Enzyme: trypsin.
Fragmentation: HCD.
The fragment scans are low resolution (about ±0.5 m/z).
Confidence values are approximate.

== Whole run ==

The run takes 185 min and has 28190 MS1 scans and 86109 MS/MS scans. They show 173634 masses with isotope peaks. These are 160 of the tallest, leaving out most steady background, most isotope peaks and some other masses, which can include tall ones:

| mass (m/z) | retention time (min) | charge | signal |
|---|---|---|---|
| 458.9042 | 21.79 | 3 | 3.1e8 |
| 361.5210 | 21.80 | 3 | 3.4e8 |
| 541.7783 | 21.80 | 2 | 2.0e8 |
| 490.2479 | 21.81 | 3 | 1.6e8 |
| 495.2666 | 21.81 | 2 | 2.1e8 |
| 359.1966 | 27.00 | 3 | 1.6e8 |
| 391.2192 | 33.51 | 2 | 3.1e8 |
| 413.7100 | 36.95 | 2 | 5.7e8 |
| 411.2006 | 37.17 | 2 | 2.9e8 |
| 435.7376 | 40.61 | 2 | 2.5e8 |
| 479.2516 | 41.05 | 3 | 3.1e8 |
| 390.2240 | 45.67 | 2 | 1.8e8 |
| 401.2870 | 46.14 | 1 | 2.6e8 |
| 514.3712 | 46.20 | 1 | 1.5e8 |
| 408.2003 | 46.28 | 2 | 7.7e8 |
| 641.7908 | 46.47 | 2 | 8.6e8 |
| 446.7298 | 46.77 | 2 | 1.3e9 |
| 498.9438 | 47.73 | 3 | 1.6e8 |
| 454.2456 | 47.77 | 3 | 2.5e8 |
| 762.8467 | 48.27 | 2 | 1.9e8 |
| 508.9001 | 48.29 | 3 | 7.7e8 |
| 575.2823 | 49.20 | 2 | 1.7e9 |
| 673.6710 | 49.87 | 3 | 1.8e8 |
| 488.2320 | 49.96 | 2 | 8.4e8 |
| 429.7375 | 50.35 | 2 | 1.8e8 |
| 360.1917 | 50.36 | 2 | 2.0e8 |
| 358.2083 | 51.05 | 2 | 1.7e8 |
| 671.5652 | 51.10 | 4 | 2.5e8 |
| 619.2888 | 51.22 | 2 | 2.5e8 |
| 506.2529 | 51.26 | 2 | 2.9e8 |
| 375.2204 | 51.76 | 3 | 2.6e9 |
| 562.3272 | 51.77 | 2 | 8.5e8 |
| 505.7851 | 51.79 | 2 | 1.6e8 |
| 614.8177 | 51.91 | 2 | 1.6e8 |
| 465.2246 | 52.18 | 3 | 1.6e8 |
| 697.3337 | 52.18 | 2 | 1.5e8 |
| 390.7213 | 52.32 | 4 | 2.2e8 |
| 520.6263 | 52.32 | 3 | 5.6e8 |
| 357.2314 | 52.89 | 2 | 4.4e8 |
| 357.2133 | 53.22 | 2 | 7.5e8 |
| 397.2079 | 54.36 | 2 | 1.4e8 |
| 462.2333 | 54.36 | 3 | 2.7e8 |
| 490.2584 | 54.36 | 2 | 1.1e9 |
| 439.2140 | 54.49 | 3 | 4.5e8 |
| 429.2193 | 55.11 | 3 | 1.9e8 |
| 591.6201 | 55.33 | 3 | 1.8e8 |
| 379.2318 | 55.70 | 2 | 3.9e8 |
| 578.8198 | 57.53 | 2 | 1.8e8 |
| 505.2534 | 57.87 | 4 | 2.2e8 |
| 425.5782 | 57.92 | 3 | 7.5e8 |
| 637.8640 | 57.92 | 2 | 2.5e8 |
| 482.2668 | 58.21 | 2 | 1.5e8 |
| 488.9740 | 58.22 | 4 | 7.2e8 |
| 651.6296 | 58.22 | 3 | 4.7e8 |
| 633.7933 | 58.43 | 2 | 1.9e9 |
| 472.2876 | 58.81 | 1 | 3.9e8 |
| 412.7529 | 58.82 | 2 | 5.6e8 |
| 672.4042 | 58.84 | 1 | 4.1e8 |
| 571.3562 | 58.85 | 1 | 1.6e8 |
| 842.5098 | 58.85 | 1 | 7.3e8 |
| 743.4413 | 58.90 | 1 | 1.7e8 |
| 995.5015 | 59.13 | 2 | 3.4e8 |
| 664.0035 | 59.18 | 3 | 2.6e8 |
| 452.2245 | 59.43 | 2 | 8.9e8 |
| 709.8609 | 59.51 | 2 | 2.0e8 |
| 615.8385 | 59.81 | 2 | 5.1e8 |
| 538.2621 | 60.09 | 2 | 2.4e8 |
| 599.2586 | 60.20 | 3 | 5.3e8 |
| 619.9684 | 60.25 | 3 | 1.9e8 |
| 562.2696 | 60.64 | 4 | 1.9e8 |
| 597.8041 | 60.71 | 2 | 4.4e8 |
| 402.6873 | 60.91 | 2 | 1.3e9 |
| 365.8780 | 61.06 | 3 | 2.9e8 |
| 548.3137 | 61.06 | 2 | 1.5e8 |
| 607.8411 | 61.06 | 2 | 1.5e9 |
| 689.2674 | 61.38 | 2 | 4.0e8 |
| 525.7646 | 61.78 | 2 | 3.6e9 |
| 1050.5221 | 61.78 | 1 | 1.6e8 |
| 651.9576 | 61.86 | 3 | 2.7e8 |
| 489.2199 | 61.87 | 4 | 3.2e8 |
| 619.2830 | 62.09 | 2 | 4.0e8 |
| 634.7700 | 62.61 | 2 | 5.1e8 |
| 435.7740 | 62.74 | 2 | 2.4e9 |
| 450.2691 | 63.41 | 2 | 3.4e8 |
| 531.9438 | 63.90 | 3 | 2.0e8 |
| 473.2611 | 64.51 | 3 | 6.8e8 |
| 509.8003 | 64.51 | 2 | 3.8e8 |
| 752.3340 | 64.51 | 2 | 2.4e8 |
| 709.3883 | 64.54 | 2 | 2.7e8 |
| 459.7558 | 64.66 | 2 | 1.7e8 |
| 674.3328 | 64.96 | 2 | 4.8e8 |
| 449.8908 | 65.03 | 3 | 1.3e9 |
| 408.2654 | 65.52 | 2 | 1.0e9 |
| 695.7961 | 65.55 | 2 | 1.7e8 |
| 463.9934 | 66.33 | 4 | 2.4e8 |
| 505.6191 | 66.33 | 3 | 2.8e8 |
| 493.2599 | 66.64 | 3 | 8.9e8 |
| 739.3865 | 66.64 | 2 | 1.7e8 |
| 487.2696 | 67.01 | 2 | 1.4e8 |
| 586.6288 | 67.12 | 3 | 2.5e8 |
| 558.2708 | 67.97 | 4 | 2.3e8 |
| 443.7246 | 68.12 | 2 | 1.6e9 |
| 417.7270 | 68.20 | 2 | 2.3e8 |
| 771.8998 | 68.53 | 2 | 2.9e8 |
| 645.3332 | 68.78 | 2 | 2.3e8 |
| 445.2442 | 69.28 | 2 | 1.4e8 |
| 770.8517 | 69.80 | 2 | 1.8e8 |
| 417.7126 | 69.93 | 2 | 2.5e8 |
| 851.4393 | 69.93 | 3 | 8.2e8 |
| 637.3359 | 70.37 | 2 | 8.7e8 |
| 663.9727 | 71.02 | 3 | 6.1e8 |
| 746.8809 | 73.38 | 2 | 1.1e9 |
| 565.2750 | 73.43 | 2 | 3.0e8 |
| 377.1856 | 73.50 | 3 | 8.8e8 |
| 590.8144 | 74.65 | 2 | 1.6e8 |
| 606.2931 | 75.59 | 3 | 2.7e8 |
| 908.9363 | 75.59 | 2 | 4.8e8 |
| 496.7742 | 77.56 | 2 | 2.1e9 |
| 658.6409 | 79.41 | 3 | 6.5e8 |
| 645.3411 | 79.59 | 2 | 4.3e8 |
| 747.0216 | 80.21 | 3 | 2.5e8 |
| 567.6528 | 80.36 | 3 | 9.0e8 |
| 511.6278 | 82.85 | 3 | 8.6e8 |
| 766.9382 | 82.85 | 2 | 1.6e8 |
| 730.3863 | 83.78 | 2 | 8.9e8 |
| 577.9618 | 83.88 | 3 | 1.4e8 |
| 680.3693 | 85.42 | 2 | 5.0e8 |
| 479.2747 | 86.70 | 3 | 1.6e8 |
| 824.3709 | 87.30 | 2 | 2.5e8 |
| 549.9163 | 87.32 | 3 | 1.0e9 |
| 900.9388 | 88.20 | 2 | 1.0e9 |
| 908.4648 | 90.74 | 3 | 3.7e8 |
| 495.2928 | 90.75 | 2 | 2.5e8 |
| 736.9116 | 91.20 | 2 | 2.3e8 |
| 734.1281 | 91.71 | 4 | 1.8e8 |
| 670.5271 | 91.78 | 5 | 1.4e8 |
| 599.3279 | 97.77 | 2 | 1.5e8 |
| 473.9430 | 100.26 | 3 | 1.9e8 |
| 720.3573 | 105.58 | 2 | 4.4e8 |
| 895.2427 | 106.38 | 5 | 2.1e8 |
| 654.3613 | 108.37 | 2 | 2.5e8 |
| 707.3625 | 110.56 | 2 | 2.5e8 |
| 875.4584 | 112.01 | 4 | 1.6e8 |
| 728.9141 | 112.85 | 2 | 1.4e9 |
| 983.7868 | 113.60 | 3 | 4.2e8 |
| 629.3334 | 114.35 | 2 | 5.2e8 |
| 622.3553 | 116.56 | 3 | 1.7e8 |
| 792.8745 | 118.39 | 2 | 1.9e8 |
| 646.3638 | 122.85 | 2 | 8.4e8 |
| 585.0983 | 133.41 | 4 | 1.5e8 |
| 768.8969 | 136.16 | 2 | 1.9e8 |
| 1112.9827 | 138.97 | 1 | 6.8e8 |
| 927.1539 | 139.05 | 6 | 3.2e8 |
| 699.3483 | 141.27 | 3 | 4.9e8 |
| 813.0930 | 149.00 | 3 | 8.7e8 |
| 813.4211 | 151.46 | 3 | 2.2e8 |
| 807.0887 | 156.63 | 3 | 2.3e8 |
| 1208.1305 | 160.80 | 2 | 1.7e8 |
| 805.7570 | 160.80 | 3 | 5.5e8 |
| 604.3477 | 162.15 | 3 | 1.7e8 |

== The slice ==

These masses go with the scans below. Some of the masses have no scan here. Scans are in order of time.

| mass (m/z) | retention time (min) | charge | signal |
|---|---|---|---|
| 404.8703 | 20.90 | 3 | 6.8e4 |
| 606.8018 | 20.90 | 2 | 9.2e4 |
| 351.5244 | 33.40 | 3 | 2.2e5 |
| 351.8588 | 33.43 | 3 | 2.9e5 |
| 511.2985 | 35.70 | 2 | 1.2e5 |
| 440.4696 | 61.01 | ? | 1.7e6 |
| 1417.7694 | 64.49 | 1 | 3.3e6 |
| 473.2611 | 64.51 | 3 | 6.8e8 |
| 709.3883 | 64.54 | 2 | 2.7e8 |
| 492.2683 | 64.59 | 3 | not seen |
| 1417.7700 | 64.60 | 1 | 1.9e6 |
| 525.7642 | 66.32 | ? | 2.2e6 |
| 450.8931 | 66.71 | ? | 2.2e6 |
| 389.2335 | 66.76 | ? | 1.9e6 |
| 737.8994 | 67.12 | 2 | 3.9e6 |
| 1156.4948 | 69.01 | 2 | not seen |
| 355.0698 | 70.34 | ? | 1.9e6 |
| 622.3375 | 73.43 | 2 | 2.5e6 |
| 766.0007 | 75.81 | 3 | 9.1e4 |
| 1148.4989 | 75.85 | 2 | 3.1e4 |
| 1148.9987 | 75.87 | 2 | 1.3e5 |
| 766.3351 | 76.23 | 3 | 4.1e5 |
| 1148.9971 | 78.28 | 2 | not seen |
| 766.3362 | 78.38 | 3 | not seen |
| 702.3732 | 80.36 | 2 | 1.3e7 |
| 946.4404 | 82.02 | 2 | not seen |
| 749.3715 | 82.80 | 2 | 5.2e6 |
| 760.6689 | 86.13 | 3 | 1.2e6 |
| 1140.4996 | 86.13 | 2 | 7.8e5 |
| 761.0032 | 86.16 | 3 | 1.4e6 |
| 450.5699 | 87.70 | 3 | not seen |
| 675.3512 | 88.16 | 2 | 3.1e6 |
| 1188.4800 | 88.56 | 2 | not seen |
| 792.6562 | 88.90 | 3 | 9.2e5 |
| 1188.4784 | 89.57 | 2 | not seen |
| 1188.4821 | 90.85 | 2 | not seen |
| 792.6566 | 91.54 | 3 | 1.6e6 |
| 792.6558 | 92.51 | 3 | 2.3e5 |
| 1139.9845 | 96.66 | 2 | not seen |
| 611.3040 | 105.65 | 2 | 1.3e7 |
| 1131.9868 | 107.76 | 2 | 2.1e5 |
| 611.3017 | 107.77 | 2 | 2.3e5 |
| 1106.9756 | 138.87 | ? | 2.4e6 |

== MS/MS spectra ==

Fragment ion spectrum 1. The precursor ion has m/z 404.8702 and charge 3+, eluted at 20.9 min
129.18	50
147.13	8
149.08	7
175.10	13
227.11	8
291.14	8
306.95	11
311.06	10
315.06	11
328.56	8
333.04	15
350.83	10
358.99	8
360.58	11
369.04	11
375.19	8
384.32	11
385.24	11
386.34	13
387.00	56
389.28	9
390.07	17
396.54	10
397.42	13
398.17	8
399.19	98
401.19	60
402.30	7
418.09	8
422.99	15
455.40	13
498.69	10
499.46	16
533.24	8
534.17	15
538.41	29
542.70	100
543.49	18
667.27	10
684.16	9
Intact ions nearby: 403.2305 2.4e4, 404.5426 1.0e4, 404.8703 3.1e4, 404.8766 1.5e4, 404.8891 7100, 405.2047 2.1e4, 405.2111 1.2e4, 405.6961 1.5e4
Matched peaks: 175.10 y1 +R; 401.19 y3 +PE; 538.41 y4 +H; 667.27 y5 +Q(deam); 499.46 y8++ +SDK; 542.70 y9++ +S; 418.09 b4; 455.40 b8++; 399.19 p-H2O+++; 402.30 y3 13C
What it could be: {"KSSDKQ(deam)HPER": 0.98}

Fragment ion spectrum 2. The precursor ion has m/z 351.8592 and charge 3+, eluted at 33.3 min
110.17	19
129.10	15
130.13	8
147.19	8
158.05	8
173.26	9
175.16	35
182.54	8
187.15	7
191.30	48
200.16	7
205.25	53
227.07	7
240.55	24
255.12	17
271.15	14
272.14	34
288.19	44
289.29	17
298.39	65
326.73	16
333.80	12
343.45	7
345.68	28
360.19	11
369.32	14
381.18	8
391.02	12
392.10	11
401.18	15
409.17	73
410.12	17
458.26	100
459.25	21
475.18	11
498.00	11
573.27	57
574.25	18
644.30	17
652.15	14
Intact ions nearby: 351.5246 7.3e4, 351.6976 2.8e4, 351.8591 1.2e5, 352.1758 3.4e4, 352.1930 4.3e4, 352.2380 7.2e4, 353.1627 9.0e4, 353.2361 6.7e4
Matched peaks: 175.16 y1 +R; 288.19 y2 +L; 401.18 y3 +L; 458.26 y4 +G; 573.27 y5 +D; 644.30 y6 +A; 272.14 b2 +DR; 409.17 b3 +H; 205.25 b3++; 240.55 b4++ +A; 298.39 b5++ +D; 652.15 b6 +G; 326.73 b6++; 158.05 y1-NH3; 271.15 y2-NH3; 381.18 a3; 345.68 p-H2O+++; 110.17 imm(H); 410.12 b3 13C; 459.25 y4 13C; 574.25 y5 13C
What it could be: {"DRHADGLLR picked at isotope +1": 0.99}

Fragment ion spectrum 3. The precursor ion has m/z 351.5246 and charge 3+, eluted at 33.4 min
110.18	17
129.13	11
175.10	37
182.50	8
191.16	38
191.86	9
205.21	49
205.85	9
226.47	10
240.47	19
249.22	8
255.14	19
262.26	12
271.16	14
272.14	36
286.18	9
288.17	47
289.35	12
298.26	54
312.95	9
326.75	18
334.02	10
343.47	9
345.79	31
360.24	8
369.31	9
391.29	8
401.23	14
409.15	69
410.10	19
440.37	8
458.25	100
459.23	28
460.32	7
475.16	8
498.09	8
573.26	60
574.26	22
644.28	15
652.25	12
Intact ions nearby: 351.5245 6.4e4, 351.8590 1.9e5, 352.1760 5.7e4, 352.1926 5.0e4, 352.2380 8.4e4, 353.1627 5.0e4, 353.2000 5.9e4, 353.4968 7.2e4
Matched peaks: 175.10 y1 +R; 288.17 y2 +L; 401.23 y3 +L; 458.25 y4 +G; 573.26 y5 +D; 644.28 y6 +A; 391.29 y7++ +H; 272.14 b2 +DR; 409.15 b3 +H; 205.21 b3++; 240.47 b4++ +A; 298.26 b5++ +D; 652.25 b6 +G; 326.75 b6++; 271.16 y2-NH3; 345.79 p-H2O+++; 110.18 imm(H); 410.10 b3 13C; 459.23 y4 13C; 574.26 y5 13C
What it could be: {"DRHADGLLR": 0.99}

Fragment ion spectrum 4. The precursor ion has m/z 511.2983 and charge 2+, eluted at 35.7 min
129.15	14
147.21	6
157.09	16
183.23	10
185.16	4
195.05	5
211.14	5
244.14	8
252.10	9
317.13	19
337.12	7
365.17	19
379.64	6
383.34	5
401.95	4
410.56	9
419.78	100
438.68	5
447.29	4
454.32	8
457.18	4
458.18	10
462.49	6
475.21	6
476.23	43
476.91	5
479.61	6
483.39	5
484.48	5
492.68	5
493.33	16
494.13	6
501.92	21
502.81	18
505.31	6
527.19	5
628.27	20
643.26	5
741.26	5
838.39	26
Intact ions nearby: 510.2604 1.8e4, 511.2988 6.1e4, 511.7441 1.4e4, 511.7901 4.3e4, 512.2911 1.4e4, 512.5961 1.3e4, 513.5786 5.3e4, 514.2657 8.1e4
Matched peaks: 147.21 y1 +K; 458.18 y4 +HSS; 447.29 y8++; 365.17 b3 +KHV; 493.33 b4 +K; 129.15 y1-H2O; 475.21 b4-H2O; 476.23 b4-NH3; 337.12 a3; 494.13 b4 13C
What it could be: {"KHVKAHSSK": 0.40}

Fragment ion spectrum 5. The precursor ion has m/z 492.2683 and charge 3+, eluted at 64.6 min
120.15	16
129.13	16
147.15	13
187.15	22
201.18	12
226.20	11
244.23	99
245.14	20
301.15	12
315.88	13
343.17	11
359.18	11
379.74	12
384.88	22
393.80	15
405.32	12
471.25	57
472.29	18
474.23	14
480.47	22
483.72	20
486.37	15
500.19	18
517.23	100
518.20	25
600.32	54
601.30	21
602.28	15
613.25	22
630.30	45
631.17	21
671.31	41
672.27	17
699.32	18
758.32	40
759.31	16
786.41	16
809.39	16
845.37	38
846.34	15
Matched peaks: 147.15 y1 +K; 244.23 y2 +P; 343.17 y3 +V; 471.25 y5 +GA; 600.32 y6 +E; 671.31 y7 +A; 758.32 y8 +S; 379.74 y8++; 845.37 y9 +S; 517.23 b4; 630.30 b5 +L; 315.88 b5++; 359.18 b6++ +S; 226.20 y2-H2O; 500.19 b4-NH3; 613.25 b5-NH3; 699.32 b6-H2O; 786.41 b7-H2O; 393.80 b7-H2O++; 486.37 p-H2O+++; 120.15 imm(F); 472.29 y5 13C; 518.20 b4 13C; 601.30 y6 13C; 631.17 b5 13C; 672.27 y7 13C; 759.31 y8 13C; 846.34 y9 13C
What it could be: {"(cam)-KSPFLSSAEGAVPK": 0.40, "K(cam)SPFLSSAEGAVPK": 0.30}

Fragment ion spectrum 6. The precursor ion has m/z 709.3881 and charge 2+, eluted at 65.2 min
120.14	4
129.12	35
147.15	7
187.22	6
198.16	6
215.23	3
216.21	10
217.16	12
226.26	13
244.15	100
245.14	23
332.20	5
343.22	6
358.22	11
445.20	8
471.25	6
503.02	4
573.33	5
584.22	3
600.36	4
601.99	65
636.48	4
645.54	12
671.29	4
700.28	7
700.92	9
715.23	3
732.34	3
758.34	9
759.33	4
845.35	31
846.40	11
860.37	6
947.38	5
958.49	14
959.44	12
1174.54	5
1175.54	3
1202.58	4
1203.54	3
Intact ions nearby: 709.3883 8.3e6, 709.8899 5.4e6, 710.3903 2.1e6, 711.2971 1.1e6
Matched peaks: 147.15 y1 +K; 244.15 y2 +P; 343.22 y3 +V; 471.25 y5 +GA; 600.36 y6 +E; 671.29 y7 +A; 758.34 y8 +S; 845.35 y9 +S; 958.49 y10 +L; 1202.58 y12 +PF; 601.99 y12++; 645.54 y13++ +S; 216.21 b2 +KS; 573.33 b5 +PFL; 947.38 b9; 1174.54 b12 +GAV; 129.12 y1-H2O; 226.26 y2-H2O; 198.16 b2-H2O; 700.28 p-H2O++; 120.14 imm(F); 759.33 y8 13C; 846.40 y9 13C; 1175.54 b12 13C; 1203.54 y12 13C
What it could be: {"KSPFLSSAEGAVPK": 0.99}

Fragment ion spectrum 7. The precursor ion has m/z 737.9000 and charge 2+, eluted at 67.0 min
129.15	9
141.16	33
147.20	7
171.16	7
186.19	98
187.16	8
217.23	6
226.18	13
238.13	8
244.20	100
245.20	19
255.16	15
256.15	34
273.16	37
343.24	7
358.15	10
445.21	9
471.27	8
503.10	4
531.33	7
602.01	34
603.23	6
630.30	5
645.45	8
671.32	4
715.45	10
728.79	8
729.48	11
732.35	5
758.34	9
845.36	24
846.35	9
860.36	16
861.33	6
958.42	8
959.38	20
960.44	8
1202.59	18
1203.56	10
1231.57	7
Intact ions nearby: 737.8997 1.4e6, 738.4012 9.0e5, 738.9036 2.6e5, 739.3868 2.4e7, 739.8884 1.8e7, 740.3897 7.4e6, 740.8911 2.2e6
Against scan 6, this peptide measures about 57.02 Da heavier. The peaks in common include that scan's y5, y7, y8, y9, y10, y12, y12++ and y13++. Shifted by that mass: scan 6's b2 to 273.16, b5 to 630.30, b12 to 1231.57.
Matched peaks: 147.20 y1 +K; 244.20 y2 +P; 343.24 y3 +V; 471.27 y5 +GA; 671.32 y7 +AE; 758.34 y8 +S; 845.36 y9 +S; 958.42 y10 +L; 1202.59 y12 +PF; 602.01 y12++; 645.45 y13++ +S; 273.16 b2 +K(cam)S; 630.30 b5 +PFL; 531.33 b10++; 1231.57 b12 +AV; 129.15 y1-H2O; 226.18 y2-H2O; 255.16 b2-H2O; 256.15 b2-NH3; 728.79 p-H2O++; 846.35 y9 13C; 1203.56 y12 13C
What it could be: {"K(cam)SPFLSSAEGAVPK": 0.60, "(cam)-KSPFLSSAEGAVPK": 0.30}

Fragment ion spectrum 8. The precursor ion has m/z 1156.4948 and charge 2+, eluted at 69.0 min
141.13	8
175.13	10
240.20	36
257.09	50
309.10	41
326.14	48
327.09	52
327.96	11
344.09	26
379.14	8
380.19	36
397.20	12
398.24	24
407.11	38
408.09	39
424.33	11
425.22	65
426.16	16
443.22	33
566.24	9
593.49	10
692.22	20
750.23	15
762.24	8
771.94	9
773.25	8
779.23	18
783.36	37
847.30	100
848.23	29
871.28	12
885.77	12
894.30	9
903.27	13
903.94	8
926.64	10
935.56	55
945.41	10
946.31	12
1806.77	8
Matched peaks: 175.13 y1 +R; 566.24 y4 +M(ox)ED; 750.23 y6 +PS; 847.30 y7 +P; 935.56 y17++; 257.09 b2 +QQ; 344.09 b3 +S; 443.22 b4 +V; 326.14 b3-H2O; 327.09 b3-NH3; 425.22 b4-H2O; 848.23 y7 13C
What it could be: {"QQSVPAASSYDSPM(ox)PPSM(ox)EDR": 0.90}

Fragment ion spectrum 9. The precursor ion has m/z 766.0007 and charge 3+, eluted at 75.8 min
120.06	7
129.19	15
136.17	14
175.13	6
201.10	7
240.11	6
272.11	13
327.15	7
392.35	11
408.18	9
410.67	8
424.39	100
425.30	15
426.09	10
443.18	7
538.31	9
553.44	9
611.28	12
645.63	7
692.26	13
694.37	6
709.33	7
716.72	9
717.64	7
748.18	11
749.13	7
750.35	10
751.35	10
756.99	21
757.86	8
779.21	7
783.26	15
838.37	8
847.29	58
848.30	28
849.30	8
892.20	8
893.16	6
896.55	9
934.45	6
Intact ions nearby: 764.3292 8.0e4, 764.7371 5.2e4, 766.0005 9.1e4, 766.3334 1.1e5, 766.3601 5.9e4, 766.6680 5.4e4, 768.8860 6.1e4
Compared with scan 8, the neutral mass is about 15.99 Da lighter. Shared peaks include that scan's b4, y1, y6 and y7.
Matched peaks: 175.13 y1 +R; 750.35 y6; 847.29 y7 +P; 424.39 y7++; 538.31 y9++ +PM; 129.19 b2++ +QQ; 443.18 b4 +SV; 272.11 y2-H2O; 240.11 b2-NH3; 838.37 b9-H2O; 611.28 b6 or b12++; 136.17 imm(Y); 848.30 y7 13C
What it could be: {"QQSVPAASSYDSPMPPSM(ox)EDR": 0.90}

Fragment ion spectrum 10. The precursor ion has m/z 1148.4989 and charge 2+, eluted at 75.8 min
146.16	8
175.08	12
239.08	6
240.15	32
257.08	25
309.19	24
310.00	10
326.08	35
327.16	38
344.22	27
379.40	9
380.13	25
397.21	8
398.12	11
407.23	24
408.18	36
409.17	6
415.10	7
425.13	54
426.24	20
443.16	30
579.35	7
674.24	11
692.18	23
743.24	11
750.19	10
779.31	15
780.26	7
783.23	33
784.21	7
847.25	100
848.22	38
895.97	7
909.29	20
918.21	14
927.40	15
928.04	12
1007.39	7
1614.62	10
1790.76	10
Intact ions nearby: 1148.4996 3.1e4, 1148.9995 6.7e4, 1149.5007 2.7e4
The same neutral mass as scan 9, at another charge and at about the same time. Shared peaks include that scan's b4, y1, y6 and y7.
Matched peaks: 175.08 y1 +R; 750.19 y6; 847.25 y7 +P; 1614.62 y14; 927.40 y17++ +PAA; 257.08 b2 +QQ; 344.22 b3 +S; 443.16 b4 +V; 239.08 b2-H2O; 240.15 b2-NH3; 326.08 b3-H2O; 327.16 b3-NH3; 425.13 b4-H2O; 415.10 a4; 848.22 y7 13C
What it could be: {"QQSVPAASSYDSPMPPSM(ox)EDR": 0.85}

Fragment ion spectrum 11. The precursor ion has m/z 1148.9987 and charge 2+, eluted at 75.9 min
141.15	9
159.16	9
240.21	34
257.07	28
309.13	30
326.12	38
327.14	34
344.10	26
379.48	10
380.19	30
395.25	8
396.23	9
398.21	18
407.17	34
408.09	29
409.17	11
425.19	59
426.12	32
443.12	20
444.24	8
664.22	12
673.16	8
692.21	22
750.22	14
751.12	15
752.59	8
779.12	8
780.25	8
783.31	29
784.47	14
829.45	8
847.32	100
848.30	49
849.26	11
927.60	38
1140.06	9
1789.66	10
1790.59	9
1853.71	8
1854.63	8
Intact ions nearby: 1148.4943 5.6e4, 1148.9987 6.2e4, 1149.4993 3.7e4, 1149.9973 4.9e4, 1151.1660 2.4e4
Matched peaks: 750.22 y6; 847.32 y7 +P; 1853.71 y17; 927.60 y17++; 257.07 b2 +QQ; 344.10 b3 +S; 443.12 b4 +V; 326.12 b3-H2O; 425.19 b4-H2O; 664.22 b7-H2O; 444.24 b4 13C; 848.30 y7 13C; 1854.63 y17 13C
What it could be: {"QQSVPAASSYDSPMPPSM(ox)EDR picked at isotope +1": 0.90}

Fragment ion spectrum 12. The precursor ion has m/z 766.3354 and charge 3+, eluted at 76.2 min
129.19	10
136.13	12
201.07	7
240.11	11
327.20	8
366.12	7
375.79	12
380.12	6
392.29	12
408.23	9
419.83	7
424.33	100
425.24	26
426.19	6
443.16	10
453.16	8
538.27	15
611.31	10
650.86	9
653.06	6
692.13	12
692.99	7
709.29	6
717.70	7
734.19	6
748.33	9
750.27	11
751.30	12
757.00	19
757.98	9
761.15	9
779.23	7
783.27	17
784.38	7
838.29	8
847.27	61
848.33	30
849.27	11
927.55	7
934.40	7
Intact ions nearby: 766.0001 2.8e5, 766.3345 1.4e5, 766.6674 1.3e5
Matched peaks: 653.06 y5; 750.27 y6 +P; 375.79 y6++; 847.27 y7 +P; 424.33 y7++; 538.27 y9++ +PM; 927.55 y17++; 129.19 b2++ +QQ; 443.16 b4 +SV; 240.11 b2-NH3; 751.30 b8-H2O; 838.29 b9-H2O; 650.86 b13-H2O++; 611.31 b6 or b12++; 136.13 imm(Y); 848.33 y7 13C
What it could be: {"QQSVPAASSYDSPMPPSM(ox)EDR picked at isotope +1": 0.90}

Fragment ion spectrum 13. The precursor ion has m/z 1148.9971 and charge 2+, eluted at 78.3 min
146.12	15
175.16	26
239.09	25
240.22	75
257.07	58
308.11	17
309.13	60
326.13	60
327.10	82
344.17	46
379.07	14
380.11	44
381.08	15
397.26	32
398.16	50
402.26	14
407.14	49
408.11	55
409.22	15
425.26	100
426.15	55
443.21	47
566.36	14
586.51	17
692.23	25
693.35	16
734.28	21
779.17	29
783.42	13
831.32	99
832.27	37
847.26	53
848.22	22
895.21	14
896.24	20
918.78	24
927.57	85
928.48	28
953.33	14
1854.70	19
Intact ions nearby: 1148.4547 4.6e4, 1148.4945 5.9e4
Matched peaks: 175.16 y1 +R; 734.28 y6; 831.32 y7 +P; 927.57 y17++; 257.07 b2 +QQ; 344.17 b3 +S; 443.21 b4 +V; 239.09 b2-H2O; 326.13 b3-H2O; 327.10 b3-NH3; 425.26 b4-H2O; 832.27 y7 13C
What it could be: {"QQSVPAASSYDSPM(ox)PPSMEDR picked at isotope +1": 0.90}

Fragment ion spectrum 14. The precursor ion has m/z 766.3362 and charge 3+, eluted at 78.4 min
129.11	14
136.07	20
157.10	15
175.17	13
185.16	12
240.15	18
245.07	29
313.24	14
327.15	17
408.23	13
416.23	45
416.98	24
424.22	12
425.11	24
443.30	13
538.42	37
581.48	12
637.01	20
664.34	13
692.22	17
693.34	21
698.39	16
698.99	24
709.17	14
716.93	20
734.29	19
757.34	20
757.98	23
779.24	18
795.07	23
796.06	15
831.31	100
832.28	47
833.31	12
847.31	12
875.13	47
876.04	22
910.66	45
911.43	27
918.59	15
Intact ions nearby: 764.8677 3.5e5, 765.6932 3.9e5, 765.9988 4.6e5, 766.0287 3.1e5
Matched peaks: 175.17 y1 +R; 637.01 y5; 734.29 y6 +P; 831.31 y7 +P; 416.23 y7++; 538.42 y9++ +PM(ox); 443.30 b4; 157.10 y1-H2O; 240.15 b2-NH3; 327.15 b3-NH3; 425.11 b4-H2O; 664.34 b7-H2O; 136.07 imm(Y); 832.28 y7 13C
What it could be: {"QQSVPAASSYDSPM(ox)PPSMEDR picked at isotope +1": 0.90}

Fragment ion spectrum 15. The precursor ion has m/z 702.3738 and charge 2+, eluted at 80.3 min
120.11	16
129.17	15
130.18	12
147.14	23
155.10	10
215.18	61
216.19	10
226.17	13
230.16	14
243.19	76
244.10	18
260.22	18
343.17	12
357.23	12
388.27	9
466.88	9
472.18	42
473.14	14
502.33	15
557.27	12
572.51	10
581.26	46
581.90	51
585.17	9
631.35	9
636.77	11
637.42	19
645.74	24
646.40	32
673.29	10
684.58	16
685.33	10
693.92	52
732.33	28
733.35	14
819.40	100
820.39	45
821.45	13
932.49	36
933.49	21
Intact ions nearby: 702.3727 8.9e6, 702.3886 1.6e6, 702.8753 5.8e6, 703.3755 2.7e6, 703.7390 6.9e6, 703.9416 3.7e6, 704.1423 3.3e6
Matched peaks: 147.14 y1 +K; 260.22 y2 +L; 388.27 y3 +K; 502.33 y4 +N; 631.35 y5 +E; 732.33 y6 +T; 819.40 y7 +S; 932.49 y8 +L; 466.88 y8++; 581.26 y10++ +ND; 645.74 y11++ +E; 243.19 b2 +LE; 357.23 b3 +N; 472.18 b4 +D; 585.17 b5 +L; 129.17 y1-H2O; 215.18 a2; 557.27 a5; 473.14 b4 13C; 733.35 y6 13C; 820.39 y7 13C; 933.49 y8 13C
What it could be: {"LENDLSTENKLK": 0.99}

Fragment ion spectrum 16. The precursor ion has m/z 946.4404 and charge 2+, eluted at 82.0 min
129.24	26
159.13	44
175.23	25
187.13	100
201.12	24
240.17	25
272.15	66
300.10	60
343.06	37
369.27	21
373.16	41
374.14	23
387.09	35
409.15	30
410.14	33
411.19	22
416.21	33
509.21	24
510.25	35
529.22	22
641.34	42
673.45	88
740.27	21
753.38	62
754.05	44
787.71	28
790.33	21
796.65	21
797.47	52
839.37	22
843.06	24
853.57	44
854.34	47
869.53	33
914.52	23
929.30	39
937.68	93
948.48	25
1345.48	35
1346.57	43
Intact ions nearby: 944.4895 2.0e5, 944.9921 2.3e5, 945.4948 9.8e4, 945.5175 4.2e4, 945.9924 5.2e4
Matched peaks: 175.23 y1 +R; 373.16 y3 +TP; 510.25 y4 +H; 641.34 y5 +M; 740.27 y6 +V; 869.53 y7 +E; 1345.48 y11; 673.45 y11++; 753.38 y12++ +C(cam); 796.65 y13++ +S; 853.57 y14++ +L; 187.13 b2 +SV; 300.10 b3 +L; 387.09 b4 +S; 369.27 b4-H2O; 529.22 b5-H2O; 159.13 a2; 272.15 y2 or a3; 937.68 p-H2O++
What it could be: {"SVLSC(cam)PSYEEVMHTPR": 0.99}

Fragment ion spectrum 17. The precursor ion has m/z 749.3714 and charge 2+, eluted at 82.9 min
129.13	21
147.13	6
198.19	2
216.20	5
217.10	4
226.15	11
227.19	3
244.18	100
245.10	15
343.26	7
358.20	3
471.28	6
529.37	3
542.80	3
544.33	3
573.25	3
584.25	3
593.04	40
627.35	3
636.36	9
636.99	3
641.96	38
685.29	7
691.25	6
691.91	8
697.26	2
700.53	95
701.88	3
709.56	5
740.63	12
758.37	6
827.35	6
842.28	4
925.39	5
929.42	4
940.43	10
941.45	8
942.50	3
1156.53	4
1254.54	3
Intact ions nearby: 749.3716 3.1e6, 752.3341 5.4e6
Relative to scan 6, the neutral mass is about 79.97 Da heavier. The peaks in common include that scan's b2, b5, y1, y2, y3, y5 and y8. Moved by the same mass, divided by the ion's charge: scan 6's b12 to 1254.54, y9 to 925.39, y12++ to 641.96, y13++ to 685.29.
Matched peaks: 147.13 y1 +K; 244.18 y2 +P; 343.26 y3 +V; 471.28 y5 +GA; 758.37 y8 +SAE; 925.39 y9 +S(ph); 641.96 y12++ +PFL; 685.29 y13++ +S; 216.20 b2 +KS; 573.25 b5 +PFL; 542.80 b10++; 1254.54 b12 +AV; 129.13 y1-H2O; 226.15 y2-H2O; 940.43 y10-H3PO4; 544.33 y11-H3PO4++; 584.25 y11-H2O++; 593.04 y12-H3PO4++; 636.36 y13-H3PO4++; 198.19 b2-H2O; 929.42 b9-H3PO4; 529.37 b11-H3PO4++; 1156.53 b12-H3PO4; 627.35 b13-H3PO4++; 700.53 p-H3PO4++; 740.63 p-H2O++
What it could be: {"KSPFLS(ph)SAEGAVPK": 0.80, "KSPFLSS(ph)AEGAVPK": 0.15}

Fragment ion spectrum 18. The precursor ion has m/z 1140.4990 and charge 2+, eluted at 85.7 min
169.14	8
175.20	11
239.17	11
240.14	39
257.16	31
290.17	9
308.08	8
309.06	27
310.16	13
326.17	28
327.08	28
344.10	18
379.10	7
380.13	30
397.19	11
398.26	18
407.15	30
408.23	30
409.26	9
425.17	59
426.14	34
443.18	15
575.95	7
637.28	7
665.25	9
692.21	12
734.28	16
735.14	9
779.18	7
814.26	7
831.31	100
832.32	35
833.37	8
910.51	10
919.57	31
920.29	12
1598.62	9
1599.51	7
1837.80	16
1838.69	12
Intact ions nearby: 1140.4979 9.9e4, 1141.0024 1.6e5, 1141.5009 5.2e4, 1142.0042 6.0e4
Relative to scan 9, this peptide measures about 16.00 Da lighter. The peaks in common include that scan's b4 and y1. Shifted by that mass: that scan's y6 to 734.28, y7 to 831.31.
Matched peaks: 175.20 y1 +R; 290.17 y2 +D; 637.28 y5 +SME; 734.28 y6 +P; 831.31 y7 +P; 1598.62 y14; 1837.80 y17 +PAA; 919.57 y17++; 257.16 b2 +QQ; 344.10 b3 +S; 443.18 b4 +V; 814.26 y7-NH3; 910.51 y17-H2O++; 239.17 b2-H2O; 240.14 b2-NH3; 326.17 b3-H2O; 327.08 b3-NH3; 425.17 b4-H2O; 665.25 b7-NH3; 735.14 y6 13C; 832.32 y7 13C; 1599.51 y14 13C; 1838.69 y17 13C
What it could be: {"QQSVPAASSYDSPMPPSMEDR": 0.90}

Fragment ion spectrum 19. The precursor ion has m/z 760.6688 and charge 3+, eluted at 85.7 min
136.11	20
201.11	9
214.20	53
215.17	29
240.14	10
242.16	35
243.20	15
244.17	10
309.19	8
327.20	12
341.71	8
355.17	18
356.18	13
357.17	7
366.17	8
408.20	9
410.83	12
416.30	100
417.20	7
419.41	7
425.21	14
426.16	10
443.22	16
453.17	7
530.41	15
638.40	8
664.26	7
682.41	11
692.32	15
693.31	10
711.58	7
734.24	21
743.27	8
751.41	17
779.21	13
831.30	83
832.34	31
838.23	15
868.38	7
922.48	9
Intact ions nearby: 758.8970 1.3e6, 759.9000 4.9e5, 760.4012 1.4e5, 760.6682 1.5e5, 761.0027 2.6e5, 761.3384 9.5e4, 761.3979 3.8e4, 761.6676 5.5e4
Same neutral mass as scan 18, at another charge and at about the same time. The peaks in common include that scan's b4, y6 and y7.
Matched peaks: 734.24 y6; 831.30 y7 +P; 416.30 y7++; 530.41 y9++ +PM; 443.22 b4; 682.41 b7 +PAA; 341.71 b7++; 240.14 b2-NH3; 327.20 b3-NH3; 425.21 b4-H2O; 664.26 b7-H2O; 751.41 b8-H2O; 838.23 b9-H2O; 922.48 b18-H2O++; 136.11 imm(Y); 832.34 y7 13C
What it could be: {"QQSVPAASSYDSPMPPSMEDR": 0.90}

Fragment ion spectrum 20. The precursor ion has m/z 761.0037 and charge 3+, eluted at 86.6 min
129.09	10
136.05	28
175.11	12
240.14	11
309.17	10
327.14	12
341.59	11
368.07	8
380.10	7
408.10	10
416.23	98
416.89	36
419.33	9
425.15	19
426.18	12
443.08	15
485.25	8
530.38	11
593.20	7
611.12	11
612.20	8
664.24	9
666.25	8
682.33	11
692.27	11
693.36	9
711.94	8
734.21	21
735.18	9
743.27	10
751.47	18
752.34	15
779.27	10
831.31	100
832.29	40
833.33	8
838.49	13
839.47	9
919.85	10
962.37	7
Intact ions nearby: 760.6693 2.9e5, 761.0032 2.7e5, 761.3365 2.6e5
Matched peaks: 175.11 y1 +R; 419.33 y3 +ED; 734.21 y6 +PSM; 368.07 y6++; 831.31 y7 +P; 416.23 y7++; 962.37 y8 +M; 530.38 y9++ +P; 919.85 y17++; 443.08 b4; 682.33 b7 +PAA; 327.14 b3-NH3; 425.15 b4-H2O; 593.20 b6-H2O; 664.24 b7-H2O; 611.12 b6 or b12++; 136.05 imm(Y); 735.18 y6 13C; 832.29 y7 13C
What it could be: {"QQSVPAASSYDSPMPPSMEDR picked at isotope +1": 0.90}

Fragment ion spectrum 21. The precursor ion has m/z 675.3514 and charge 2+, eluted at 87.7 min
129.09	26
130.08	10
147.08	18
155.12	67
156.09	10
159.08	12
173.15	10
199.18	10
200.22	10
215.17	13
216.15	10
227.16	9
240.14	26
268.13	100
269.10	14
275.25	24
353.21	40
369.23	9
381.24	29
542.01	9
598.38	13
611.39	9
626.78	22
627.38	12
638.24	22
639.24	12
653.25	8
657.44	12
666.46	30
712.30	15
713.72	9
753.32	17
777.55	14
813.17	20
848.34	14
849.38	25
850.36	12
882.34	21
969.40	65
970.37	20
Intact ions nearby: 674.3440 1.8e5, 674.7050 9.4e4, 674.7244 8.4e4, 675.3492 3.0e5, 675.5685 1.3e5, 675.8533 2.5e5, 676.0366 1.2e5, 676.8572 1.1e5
Matched peaks: 147.08 y1 +K; 275.25 y2 +K; 638.24 y5 +FSE; 753.32 y6 +D; 882.34 y7 +E; 969.40 y8 +S; 542.01 y9++ +I; 598.38 y10++ +I; 626.78 y11++ +G; 155.12 b2 +PG; 268.13 b3 +I; 381.24 b4 +I; 712.30 b7 +SED; 129.09 y1-H2O; 240.14 a3; 353.21 a4; 666.46 p-H2O++; 639.24 y5 13C; 970.37 y8 13C
What it could be: {"PGIISEDFSEKK": 0.99}

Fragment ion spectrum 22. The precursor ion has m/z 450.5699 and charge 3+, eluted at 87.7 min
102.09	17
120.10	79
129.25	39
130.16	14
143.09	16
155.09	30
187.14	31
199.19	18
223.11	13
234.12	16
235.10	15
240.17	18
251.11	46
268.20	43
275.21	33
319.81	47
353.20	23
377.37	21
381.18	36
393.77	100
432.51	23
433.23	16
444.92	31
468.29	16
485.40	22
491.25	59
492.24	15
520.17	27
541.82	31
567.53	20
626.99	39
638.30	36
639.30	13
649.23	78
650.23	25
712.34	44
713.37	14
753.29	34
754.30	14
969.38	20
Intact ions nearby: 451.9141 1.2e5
Same neutral mass as scan 21, at another charge and at about the same time. The peaks in common include that scan's b4, b7, y2, y5, y6, y8, y9++ and y11++.
Matched peaks: 275.21 y2 +KK; 491.25 y4 +SE; 638.30 y5 +F; 319.81 y5++; 753.29 y6 +D; 377.37 y6++; 969.38 y8 +SE; 485.40 y8++; 541.82 y9++ +I; 626.99 y11++ +GI; 155.09 b2 +PG; 268.20 b3 +I; 381.18 b4 +I; 468.29 b5 +S; 712.34 b7 +ED; 240.17 a3; 353.20 a4; 444.92 p-H2O+++; 120.10 imm(F); 492.24 y4 13C; 639.30 y5 13C; 713.37 b7 13C; 754.30 y6 13C
What it could be: {"PGIISEDFSEKK": 0.99}

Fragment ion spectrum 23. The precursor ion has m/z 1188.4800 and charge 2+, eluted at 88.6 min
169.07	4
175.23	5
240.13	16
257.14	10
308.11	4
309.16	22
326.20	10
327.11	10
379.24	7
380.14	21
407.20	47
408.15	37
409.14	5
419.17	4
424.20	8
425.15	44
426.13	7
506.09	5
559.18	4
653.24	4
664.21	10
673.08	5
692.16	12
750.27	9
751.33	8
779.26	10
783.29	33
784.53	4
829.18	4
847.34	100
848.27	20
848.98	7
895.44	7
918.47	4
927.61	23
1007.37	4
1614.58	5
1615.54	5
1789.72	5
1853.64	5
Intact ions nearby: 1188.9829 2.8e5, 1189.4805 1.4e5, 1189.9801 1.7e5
Against scan 8, this peptide measures about 63.97 Da heavier. The peaks in common include that scan's b2, y1, y6 and y7.
Matched peaks: 175.23 y1 +R; 419.17 y3 +ED; 653.24 y5 +SM(ox); 750.27 y6 +P; 847.34 y7 +P; 1614.58 y14; 1853.64 y17 +PAA; 927.61 y17++; 257.14 b2 +QQ; 424.20 b3 +S(ph); 829.18 y7-H2O; 240.13 b2-NH3; 326.20 b3-H3PO4; 407.20 b3-NH3; 425.15 b4-H3PO4; 506.09 b4-NH3; 673.08 b6-H2O; 664.21 b7-H3PO4; 751.33 b8-H3PO4; 426.13 b4-H3PO4 13C; 848.27 y7 13C; 1615.54 y14 13C
What it could be: {"QQS(ph)VPAASSYDSPMPPSM(ox)EDR": 0.85, "QQSVPAASSYDS(ph)PMPPSM(ox)EDR": 0.10}

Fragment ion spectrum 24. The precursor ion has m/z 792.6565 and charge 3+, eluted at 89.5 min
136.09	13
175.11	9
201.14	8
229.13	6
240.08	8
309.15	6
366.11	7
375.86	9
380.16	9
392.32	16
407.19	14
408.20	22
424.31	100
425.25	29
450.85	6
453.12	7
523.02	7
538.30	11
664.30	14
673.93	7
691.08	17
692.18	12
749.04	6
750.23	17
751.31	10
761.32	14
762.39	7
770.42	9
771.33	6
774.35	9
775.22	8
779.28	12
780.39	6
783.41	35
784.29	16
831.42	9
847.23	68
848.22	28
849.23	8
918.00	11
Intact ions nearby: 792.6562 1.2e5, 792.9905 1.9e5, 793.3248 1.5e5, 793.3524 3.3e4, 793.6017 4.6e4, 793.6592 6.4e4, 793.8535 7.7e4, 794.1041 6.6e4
The same neutral mass as scan 23, in a different charge state. A modification may sit on another residue here, which would move the fragments between the two sites. Shared peaks include that scan's y1, y6 and y7.
Matched peaks: 175.11 y1 +R; 750.23 y6; 375.86 y6++; 847.23 y7 +P; 424.31 y7++; 538.30 y9++ +PM; 240.08 b2-NH3; 664.30 b7-H2O; 229.13 a2; 136.09 imm(Y); 848.22 y7 13C
What it could be: {"QQSVPAASSYDS(ph)PMPPSM(ox)EDR": 0.50, "QQS(ph)VPAASSYDSPMPPSM(ox)EDR": 0.15, "QQSVPAASS(ph)YDSPMPPSM(ox)EDR": 0.10, "QQSVPAASSY(ph)DSPMPPSM(ox)EDR": 0.10}

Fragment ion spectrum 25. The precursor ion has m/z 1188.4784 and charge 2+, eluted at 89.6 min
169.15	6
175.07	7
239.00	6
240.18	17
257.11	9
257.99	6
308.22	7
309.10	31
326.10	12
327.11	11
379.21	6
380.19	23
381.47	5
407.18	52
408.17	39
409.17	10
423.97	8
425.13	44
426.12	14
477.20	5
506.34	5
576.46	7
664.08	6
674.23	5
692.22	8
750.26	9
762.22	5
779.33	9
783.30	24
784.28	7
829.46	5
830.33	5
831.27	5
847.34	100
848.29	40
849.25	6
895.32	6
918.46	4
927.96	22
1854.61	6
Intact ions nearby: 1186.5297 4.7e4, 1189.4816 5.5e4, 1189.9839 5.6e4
Matched peaks: 175.07 y1 +R; 750.26 y6; 847.34 y7 +P; 257.11 b2 +QQ; 829.46 y7-H2O; 918.46 y17-H3PO4++; 239.00 b2-H2O; 240.18 b2-NH3; 326.10 b3-H2O; 425.13 b4-H2O; 664.08 b7-H2O; 848.29 y7 13C
What it could be: {"QQSVPAASSYDS(ph)PMPPSM(ox)EDR": 0.40, "QQS(ph)VPAASSYDSPMPPSM(ox)EDR": 0.35, "QQSVPAASS(ph)YDSPMPPSM(ox)EDR": 0.05}

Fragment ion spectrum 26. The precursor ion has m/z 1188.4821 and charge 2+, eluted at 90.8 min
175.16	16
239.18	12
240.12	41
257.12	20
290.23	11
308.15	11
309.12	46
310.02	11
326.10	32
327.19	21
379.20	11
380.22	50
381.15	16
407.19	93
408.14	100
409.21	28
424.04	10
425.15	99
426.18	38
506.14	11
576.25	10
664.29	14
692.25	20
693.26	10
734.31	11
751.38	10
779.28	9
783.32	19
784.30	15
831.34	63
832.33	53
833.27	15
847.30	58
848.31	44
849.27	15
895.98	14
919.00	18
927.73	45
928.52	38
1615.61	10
Compared with scan 18, the neutral mass is about 95.97 Da heavier. Shared peaks include that scan's b2, y1, y2, y6 and y7.
Matched peaks: 175.16 y1 +R; 290.23 y2 +D; 734.31 y6; 831.34 y7 +P; 919.00 y16++; 257.12 b2 +QQ; 239.18 b2-H2O; 240.12 b2-NH3; 326.10 b3-H2O; 425.15 b4-H2O; 664.29 b7-H2O; 751.38 b8-H2O; 426.18 b4-H2O 13C
What it could be: {"QQSVPAASSYDS(ph)PM(ox)PPSMEDR": 0.65, "QQSVPAASS(ph)YDSPM(ox)PPSMEDR": 0.10}

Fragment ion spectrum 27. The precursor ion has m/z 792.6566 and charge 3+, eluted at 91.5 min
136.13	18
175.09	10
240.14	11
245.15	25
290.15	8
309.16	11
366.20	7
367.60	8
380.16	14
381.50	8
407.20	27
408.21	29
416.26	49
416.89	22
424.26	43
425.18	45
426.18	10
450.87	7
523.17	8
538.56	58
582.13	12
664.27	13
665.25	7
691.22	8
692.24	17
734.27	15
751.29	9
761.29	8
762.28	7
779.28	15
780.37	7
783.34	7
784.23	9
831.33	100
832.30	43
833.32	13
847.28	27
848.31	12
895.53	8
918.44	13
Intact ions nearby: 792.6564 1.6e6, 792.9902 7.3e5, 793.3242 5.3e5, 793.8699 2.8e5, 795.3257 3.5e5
Matched peaks: 175.09 y1 +R; 290.15 y2 +D; 734.27 y6; 367.60 y6++; 831.33 y7 +P; 416.26 y7++; 538.56 y9++ +PM(ox); 582.13 y10++ +S; 424.26 b3 +QQS(ph); 523.17 b4 +V; 691.22 b6 +PA; 240.14 b2-NH3; 425.18 b4-H3PO4; 664.27 b7-H3PO4; 751.29 b8-H3PO4; 918.44 b9-H2O or y17-H2O++; 136.13 imm(Y); 426.18 b4-H3PO4 13C; 665.25 b7-H3PO4 13C; 832.30 y7 13C
What it could be: {"QQS(ph)VPAASSYDSPM(ox)PPSMEDR": 0.35, "QQSVPAASSYDS(ph)PM(ox)PPSMEDR": 0.25, "QQSVPAASS(ph)YDSPM(ox)PPSMEDR": 0.15, "QQSVPAASSY(ph)DSPM(ox)PPSMEDR": 0.15}

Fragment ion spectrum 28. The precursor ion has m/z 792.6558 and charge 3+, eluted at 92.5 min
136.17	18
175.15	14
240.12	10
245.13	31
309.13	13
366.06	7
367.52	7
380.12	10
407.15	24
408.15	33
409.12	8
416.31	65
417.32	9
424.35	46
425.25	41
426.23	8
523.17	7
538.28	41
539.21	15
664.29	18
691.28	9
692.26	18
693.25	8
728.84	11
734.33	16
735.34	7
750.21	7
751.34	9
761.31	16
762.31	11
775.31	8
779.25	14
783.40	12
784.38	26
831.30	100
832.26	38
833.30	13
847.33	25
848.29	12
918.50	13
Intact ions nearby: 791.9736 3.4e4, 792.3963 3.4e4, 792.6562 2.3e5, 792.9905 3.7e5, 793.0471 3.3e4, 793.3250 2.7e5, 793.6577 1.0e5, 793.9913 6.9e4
Matched peaks: 175.15 y1 +R; 734.33 y6; 831.30 y7 +P; 416.31 y7++; 538.28 y9++ +PM(ox); 523.17 b4; 691.28 b6 +PA; 240.12 b2-NH3; 407.15 b3-NH3; 664.29 b7-H3PO4; 751.34 b8-H3PO4; 918.50 y17-H2O++ or b9-H2O; 136.17 imm(Y); 735.34 y6 13C; 832.26 y7 13C
What it could be: {"QQS(ph)VPAASSYDSPM(ox)PPSMEDR": 0.40, "QQSVPAASSYDS(ph)PM(ox)PPSMEDR": 0.25, "QQSVPAASS(ph)YDSPM(ox)PPSMEDR": 0.10, "QQSVPAASSY(ph)DSPM(ox)PPSMEDR": 0.10}

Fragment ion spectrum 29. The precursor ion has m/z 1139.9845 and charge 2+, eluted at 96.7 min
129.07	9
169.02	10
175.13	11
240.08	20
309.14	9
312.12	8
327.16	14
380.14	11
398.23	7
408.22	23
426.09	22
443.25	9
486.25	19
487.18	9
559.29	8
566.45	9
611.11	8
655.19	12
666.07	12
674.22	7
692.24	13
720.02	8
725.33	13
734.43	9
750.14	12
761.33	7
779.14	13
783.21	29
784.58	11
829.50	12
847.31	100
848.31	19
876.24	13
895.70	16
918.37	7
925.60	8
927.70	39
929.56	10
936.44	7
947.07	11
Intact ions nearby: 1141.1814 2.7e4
Against scan 9, this peptide measures about 17.03 Da lighter. Recurring here: that scan's y1, y6 and y7. Shifted by that mass: scan 9's b4 to 426.09.
Matched peaks: 175.13 y1 +R; 750.14 y6; 847.31 y7 +P; 927.70 y17++; 240.08 b2 +(pyro)-QQ; 327.16 b3 +S; 426.09 b4 +V; 918.37 y17-H2O++; 309.14 b3-H2O; 408.22 b4-H2O; 734.43 b8-H2O; 398.23 a4; 848.31 y7 13C
What it could be: {"(pyro)-QQSVPAASSYDSPMPPSM(ox)EDR": 0.90}

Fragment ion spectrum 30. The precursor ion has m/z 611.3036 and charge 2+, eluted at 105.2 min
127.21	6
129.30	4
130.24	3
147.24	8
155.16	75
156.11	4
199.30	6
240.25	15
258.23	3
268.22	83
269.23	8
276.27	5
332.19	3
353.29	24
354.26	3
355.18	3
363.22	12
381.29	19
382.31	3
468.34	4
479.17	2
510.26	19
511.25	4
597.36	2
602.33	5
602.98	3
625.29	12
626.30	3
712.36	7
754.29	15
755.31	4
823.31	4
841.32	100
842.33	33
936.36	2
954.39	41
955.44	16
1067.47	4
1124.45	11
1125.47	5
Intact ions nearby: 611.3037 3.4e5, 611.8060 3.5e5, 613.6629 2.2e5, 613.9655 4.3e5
Compared with scan 22, the neutral mass is about 128.10 Da lighter. The peaks in common include that scan's b2, b3, b4, b5 and b7. Moved by the same mass: that scan's y2 to 147.24 (y1 here), y5 to 510.26 (y4 here), y6 to 625.29 (y5 here), y8 to 841.32 (y7 here).
Matched peaks: 147.24 y1 +K; 276.27 y2 +E; 510.26 y4 +FS; 625.29 y5 +D; 754.29 y6 +E; 841.32 y7 +S; 954.39 y8 +I; 1067.47 y9 +I; 1124.45 y10 +G; 155.16 b2 +PG; 268.22 b3 +I; 381.29 b4 +I; 468.34 b5 +S; 597.36 b6 +E; 712.36 b7 +D; 258.23 y2-H2O; 823.31 y7-H2O; 936.36 y8-H2O; 127.21 a2; 240.25 a3; 353.29 a4; 363.22 y3 or b4-H2O; 602.33 p-H2O++; 382.31 b4 13C; 511.25 y4 13C; 626.30 y5 13C; 755.31 y6 13C; 842.33 y7 13C; 955.44 y8 13C; 1125.47 y10 13C
What it could be: {"PGIISEDFSEK": 0.99}

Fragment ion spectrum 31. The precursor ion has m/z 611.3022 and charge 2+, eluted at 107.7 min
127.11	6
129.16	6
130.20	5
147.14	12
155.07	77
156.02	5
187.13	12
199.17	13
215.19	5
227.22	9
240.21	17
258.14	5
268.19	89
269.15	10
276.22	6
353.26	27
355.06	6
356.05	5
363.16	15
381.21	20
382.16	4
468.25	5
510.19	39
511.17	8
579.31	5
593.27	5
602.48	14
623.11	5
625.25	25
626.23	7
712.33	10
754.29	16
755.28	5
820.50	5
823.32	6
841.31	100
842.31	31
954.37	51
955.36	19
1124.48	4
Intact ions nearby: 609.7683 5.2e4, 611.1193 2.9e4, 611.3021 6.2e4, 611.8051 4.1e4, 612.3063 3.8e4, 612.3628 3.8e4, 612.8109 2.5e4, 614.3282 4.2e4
The same precursor as scan 30, but 2 min later. The peaks in common include scan 30's y1, y2, y4, y5, y6, y7, y8 and y10.
Matched peaks: 147.14 y1 +K; 276.22 y2 +E; 363.16 y3 +S; 510.19 y4 +F; 625.25 y5 +D; 754.29 y6 +E; 841.31 y7 +S; 954.37 y8 +I; 1124.48 y10 +GI; 155.07 b2 +PG; 268.19 b3 +I; 381.21 b4 +I; 468.25 b5 +S; 712.33 b7 +ED; 129.16 y1-H2O; 258.14 y2-H2O; 823.32 y7-H2O; 579.31 b6-H2O; 127.11 a2; 240.21 a3; 353.26 a4; 602.48 p-H2O++; 382.16 b4 13C; 511.17 y4 13C; 626.23 y5 13C; 755.28 y6 13C; 842.31 y7 13C; 955.36 y8 13C
What it could be: {"PGIISEDFSEK": 0.99}

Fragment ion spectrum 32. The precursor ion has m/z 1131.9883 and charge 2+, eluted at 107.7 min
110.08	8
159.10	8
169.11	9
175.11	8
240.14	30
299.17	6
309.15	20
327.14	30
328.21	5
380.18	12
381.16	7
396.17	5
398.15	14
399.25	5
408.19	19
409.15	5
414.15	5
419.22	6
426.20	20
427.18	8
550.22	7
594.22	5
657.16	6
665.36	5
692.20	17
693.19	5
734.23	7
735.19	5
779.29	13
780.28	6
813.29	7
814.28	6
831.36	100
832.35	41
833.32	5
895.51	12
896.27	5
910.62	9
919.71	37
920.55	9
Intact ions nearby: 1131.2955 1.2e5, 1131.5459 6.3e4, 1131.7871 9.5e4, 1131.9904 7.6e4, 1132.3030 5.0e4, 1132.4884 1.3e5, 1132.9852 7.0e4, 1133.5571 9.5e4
Relative to scan 29, the neutral mass is about 15.99 Da lighter. The peaks in common include that scan's b2, b3, b4 and y1. Moved by the same mass, divided by the ion's charge: that scan's y6 to 734.23, y7 to 831.36, y17++ to 919.71.
Matched peaks: 175.11 y1 +R; 419.22 y3 +ED; 550.22 y4 +M; 734.23 y6 +PS; 831.36 y7 +P; 919.71 y17++; 240.14 b2 +(pyro)-QQ; 327.14 b3 +S; 426.20 b4 +V; 594.22 b6 +PA; 665.36 b7 +A; 813.29 y7-H2O; 910.62 y17-H2O++; 309.15 b3-H2O; 408.19 b4-H2O; 299.17 a3; 398.15 a4; 832.35 y7 13C
What it could be: {"(pyro)-QQSVPAASSYDSPMPPSMEDR": 0.99}

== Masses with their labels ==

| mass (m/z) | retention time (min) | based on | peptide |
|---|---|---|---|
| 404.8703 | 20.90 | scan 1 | KSSDKQ(deam)HPER |
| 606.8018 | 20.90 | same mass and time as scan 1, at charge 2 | KSSDKQ(deam)HPER |
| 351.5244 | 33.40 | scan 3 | DRHADGLLR |
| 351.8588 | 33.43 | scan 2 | DRHADGLLR picked at isotope +1 |
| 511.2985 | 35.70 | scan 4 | KHVKAHSSK (only a guess) |
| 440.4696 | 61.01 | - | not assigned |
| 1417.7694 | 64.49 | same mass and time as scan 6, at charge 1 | KSPFLSSAEGAVPK |
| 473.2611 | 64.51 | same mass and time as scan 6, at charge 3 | KSPFLSSAEGAVPK |
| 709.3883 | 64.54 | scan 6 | KSPFLSSAEGAVPK |
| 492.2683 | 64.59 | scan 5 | (cam)-KSPFLSSAEGAVPK (only a guess) |
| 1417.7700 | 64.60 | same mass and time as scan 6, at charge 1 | KSPFLSSAEGAVPK |
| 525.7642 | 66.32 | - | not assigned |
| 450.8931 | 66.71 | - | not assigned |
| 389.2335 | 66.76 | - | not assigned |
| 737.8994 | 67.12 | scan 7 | K(cam)SPFLSSAEGAVPK (site uncertain) |
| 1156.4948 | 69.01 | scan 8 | QQSVPAASSYDSPM(ox)PPSM(ox)EDR |
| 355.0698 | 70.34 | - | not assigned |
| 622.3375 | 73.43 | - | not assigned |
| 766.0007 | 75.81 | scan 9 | QQSVPAASSYDSPMPPSM(ox)EDR |
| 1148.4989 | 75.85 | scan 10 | QQSVPAASSYDSPMPPSM(ox)EDR |
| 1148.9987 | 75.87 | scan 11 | QQSVPAASSYDSPMPPSM(ox)EDR picked at isotope +1 |
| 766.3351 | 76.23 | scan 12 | QQSVPAASSYDSPMPPSM(ox)EDR picked at isotope +1 |
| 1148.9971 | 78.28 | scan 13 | QQSVPAASSYDSPM(ox)PPSMEDR picked at isotope +1 |
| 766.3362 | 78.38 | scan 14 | QQSVPAASSYDSPM(ox)PPSMEDR picked at isotope +1 |
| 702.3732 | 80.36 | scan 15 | LENDLSTENKLK |
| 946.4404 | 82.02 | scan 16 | SVLSC(cam)PSYEEVMHTPR |
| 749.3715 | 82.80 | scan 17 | KSPFLS(ph)SAEGAVPK (site uncertain) |
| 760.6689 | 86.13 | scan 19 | QQSVPAASSYDSPMPPSMEDR |
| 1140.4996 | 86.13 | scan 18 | QQSVPAASSYDSPMPPSMEDR |
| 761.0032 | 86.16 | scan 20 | QQSVPAASSYDSPMPPSMEDR picked at isotope +1 |
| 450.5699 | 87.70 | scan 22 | PGIISEDFSEKK |
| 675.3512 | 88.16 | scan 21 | PGIISEDFSEKK |
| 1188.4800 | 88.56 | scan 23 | QQS(ph)VPAASSYDSPMPPSM(ox)EDR (site uncertain) |
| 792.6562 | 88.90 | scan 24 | QQSVPAASSYDS(ph)PMPPSM(ox)EDR (site uncertain) |
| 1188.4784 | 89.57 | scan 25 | QQSVPAASSYDS(ph)PMPPSM(ox)EDR (only a guess) |
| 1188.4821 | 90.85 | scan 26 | QQSVPAASSYDS(ph)PM(ox)PPSMEDR (uncertain) |
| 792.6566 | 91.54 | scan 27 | QQS(ph)VPAASSYDSPM(ox)PPSMEDR (site uncertain) |
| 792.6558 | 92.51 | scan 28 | QQS(ph)VPAASSYDSPM(ox)PPSMEDR (site uncertain) |
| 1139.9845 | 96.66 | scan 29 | (pyro)-QQSVPAASSYDSPMPPSM(ox)EDR |
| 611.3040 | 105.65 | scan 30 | PGIISEDFSEK |
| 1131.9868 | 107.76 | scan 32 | (pyro)-QQSVPAASSYDSPMPPSMEDR |
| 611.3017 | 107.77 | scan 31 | PGIISEDFSEK |
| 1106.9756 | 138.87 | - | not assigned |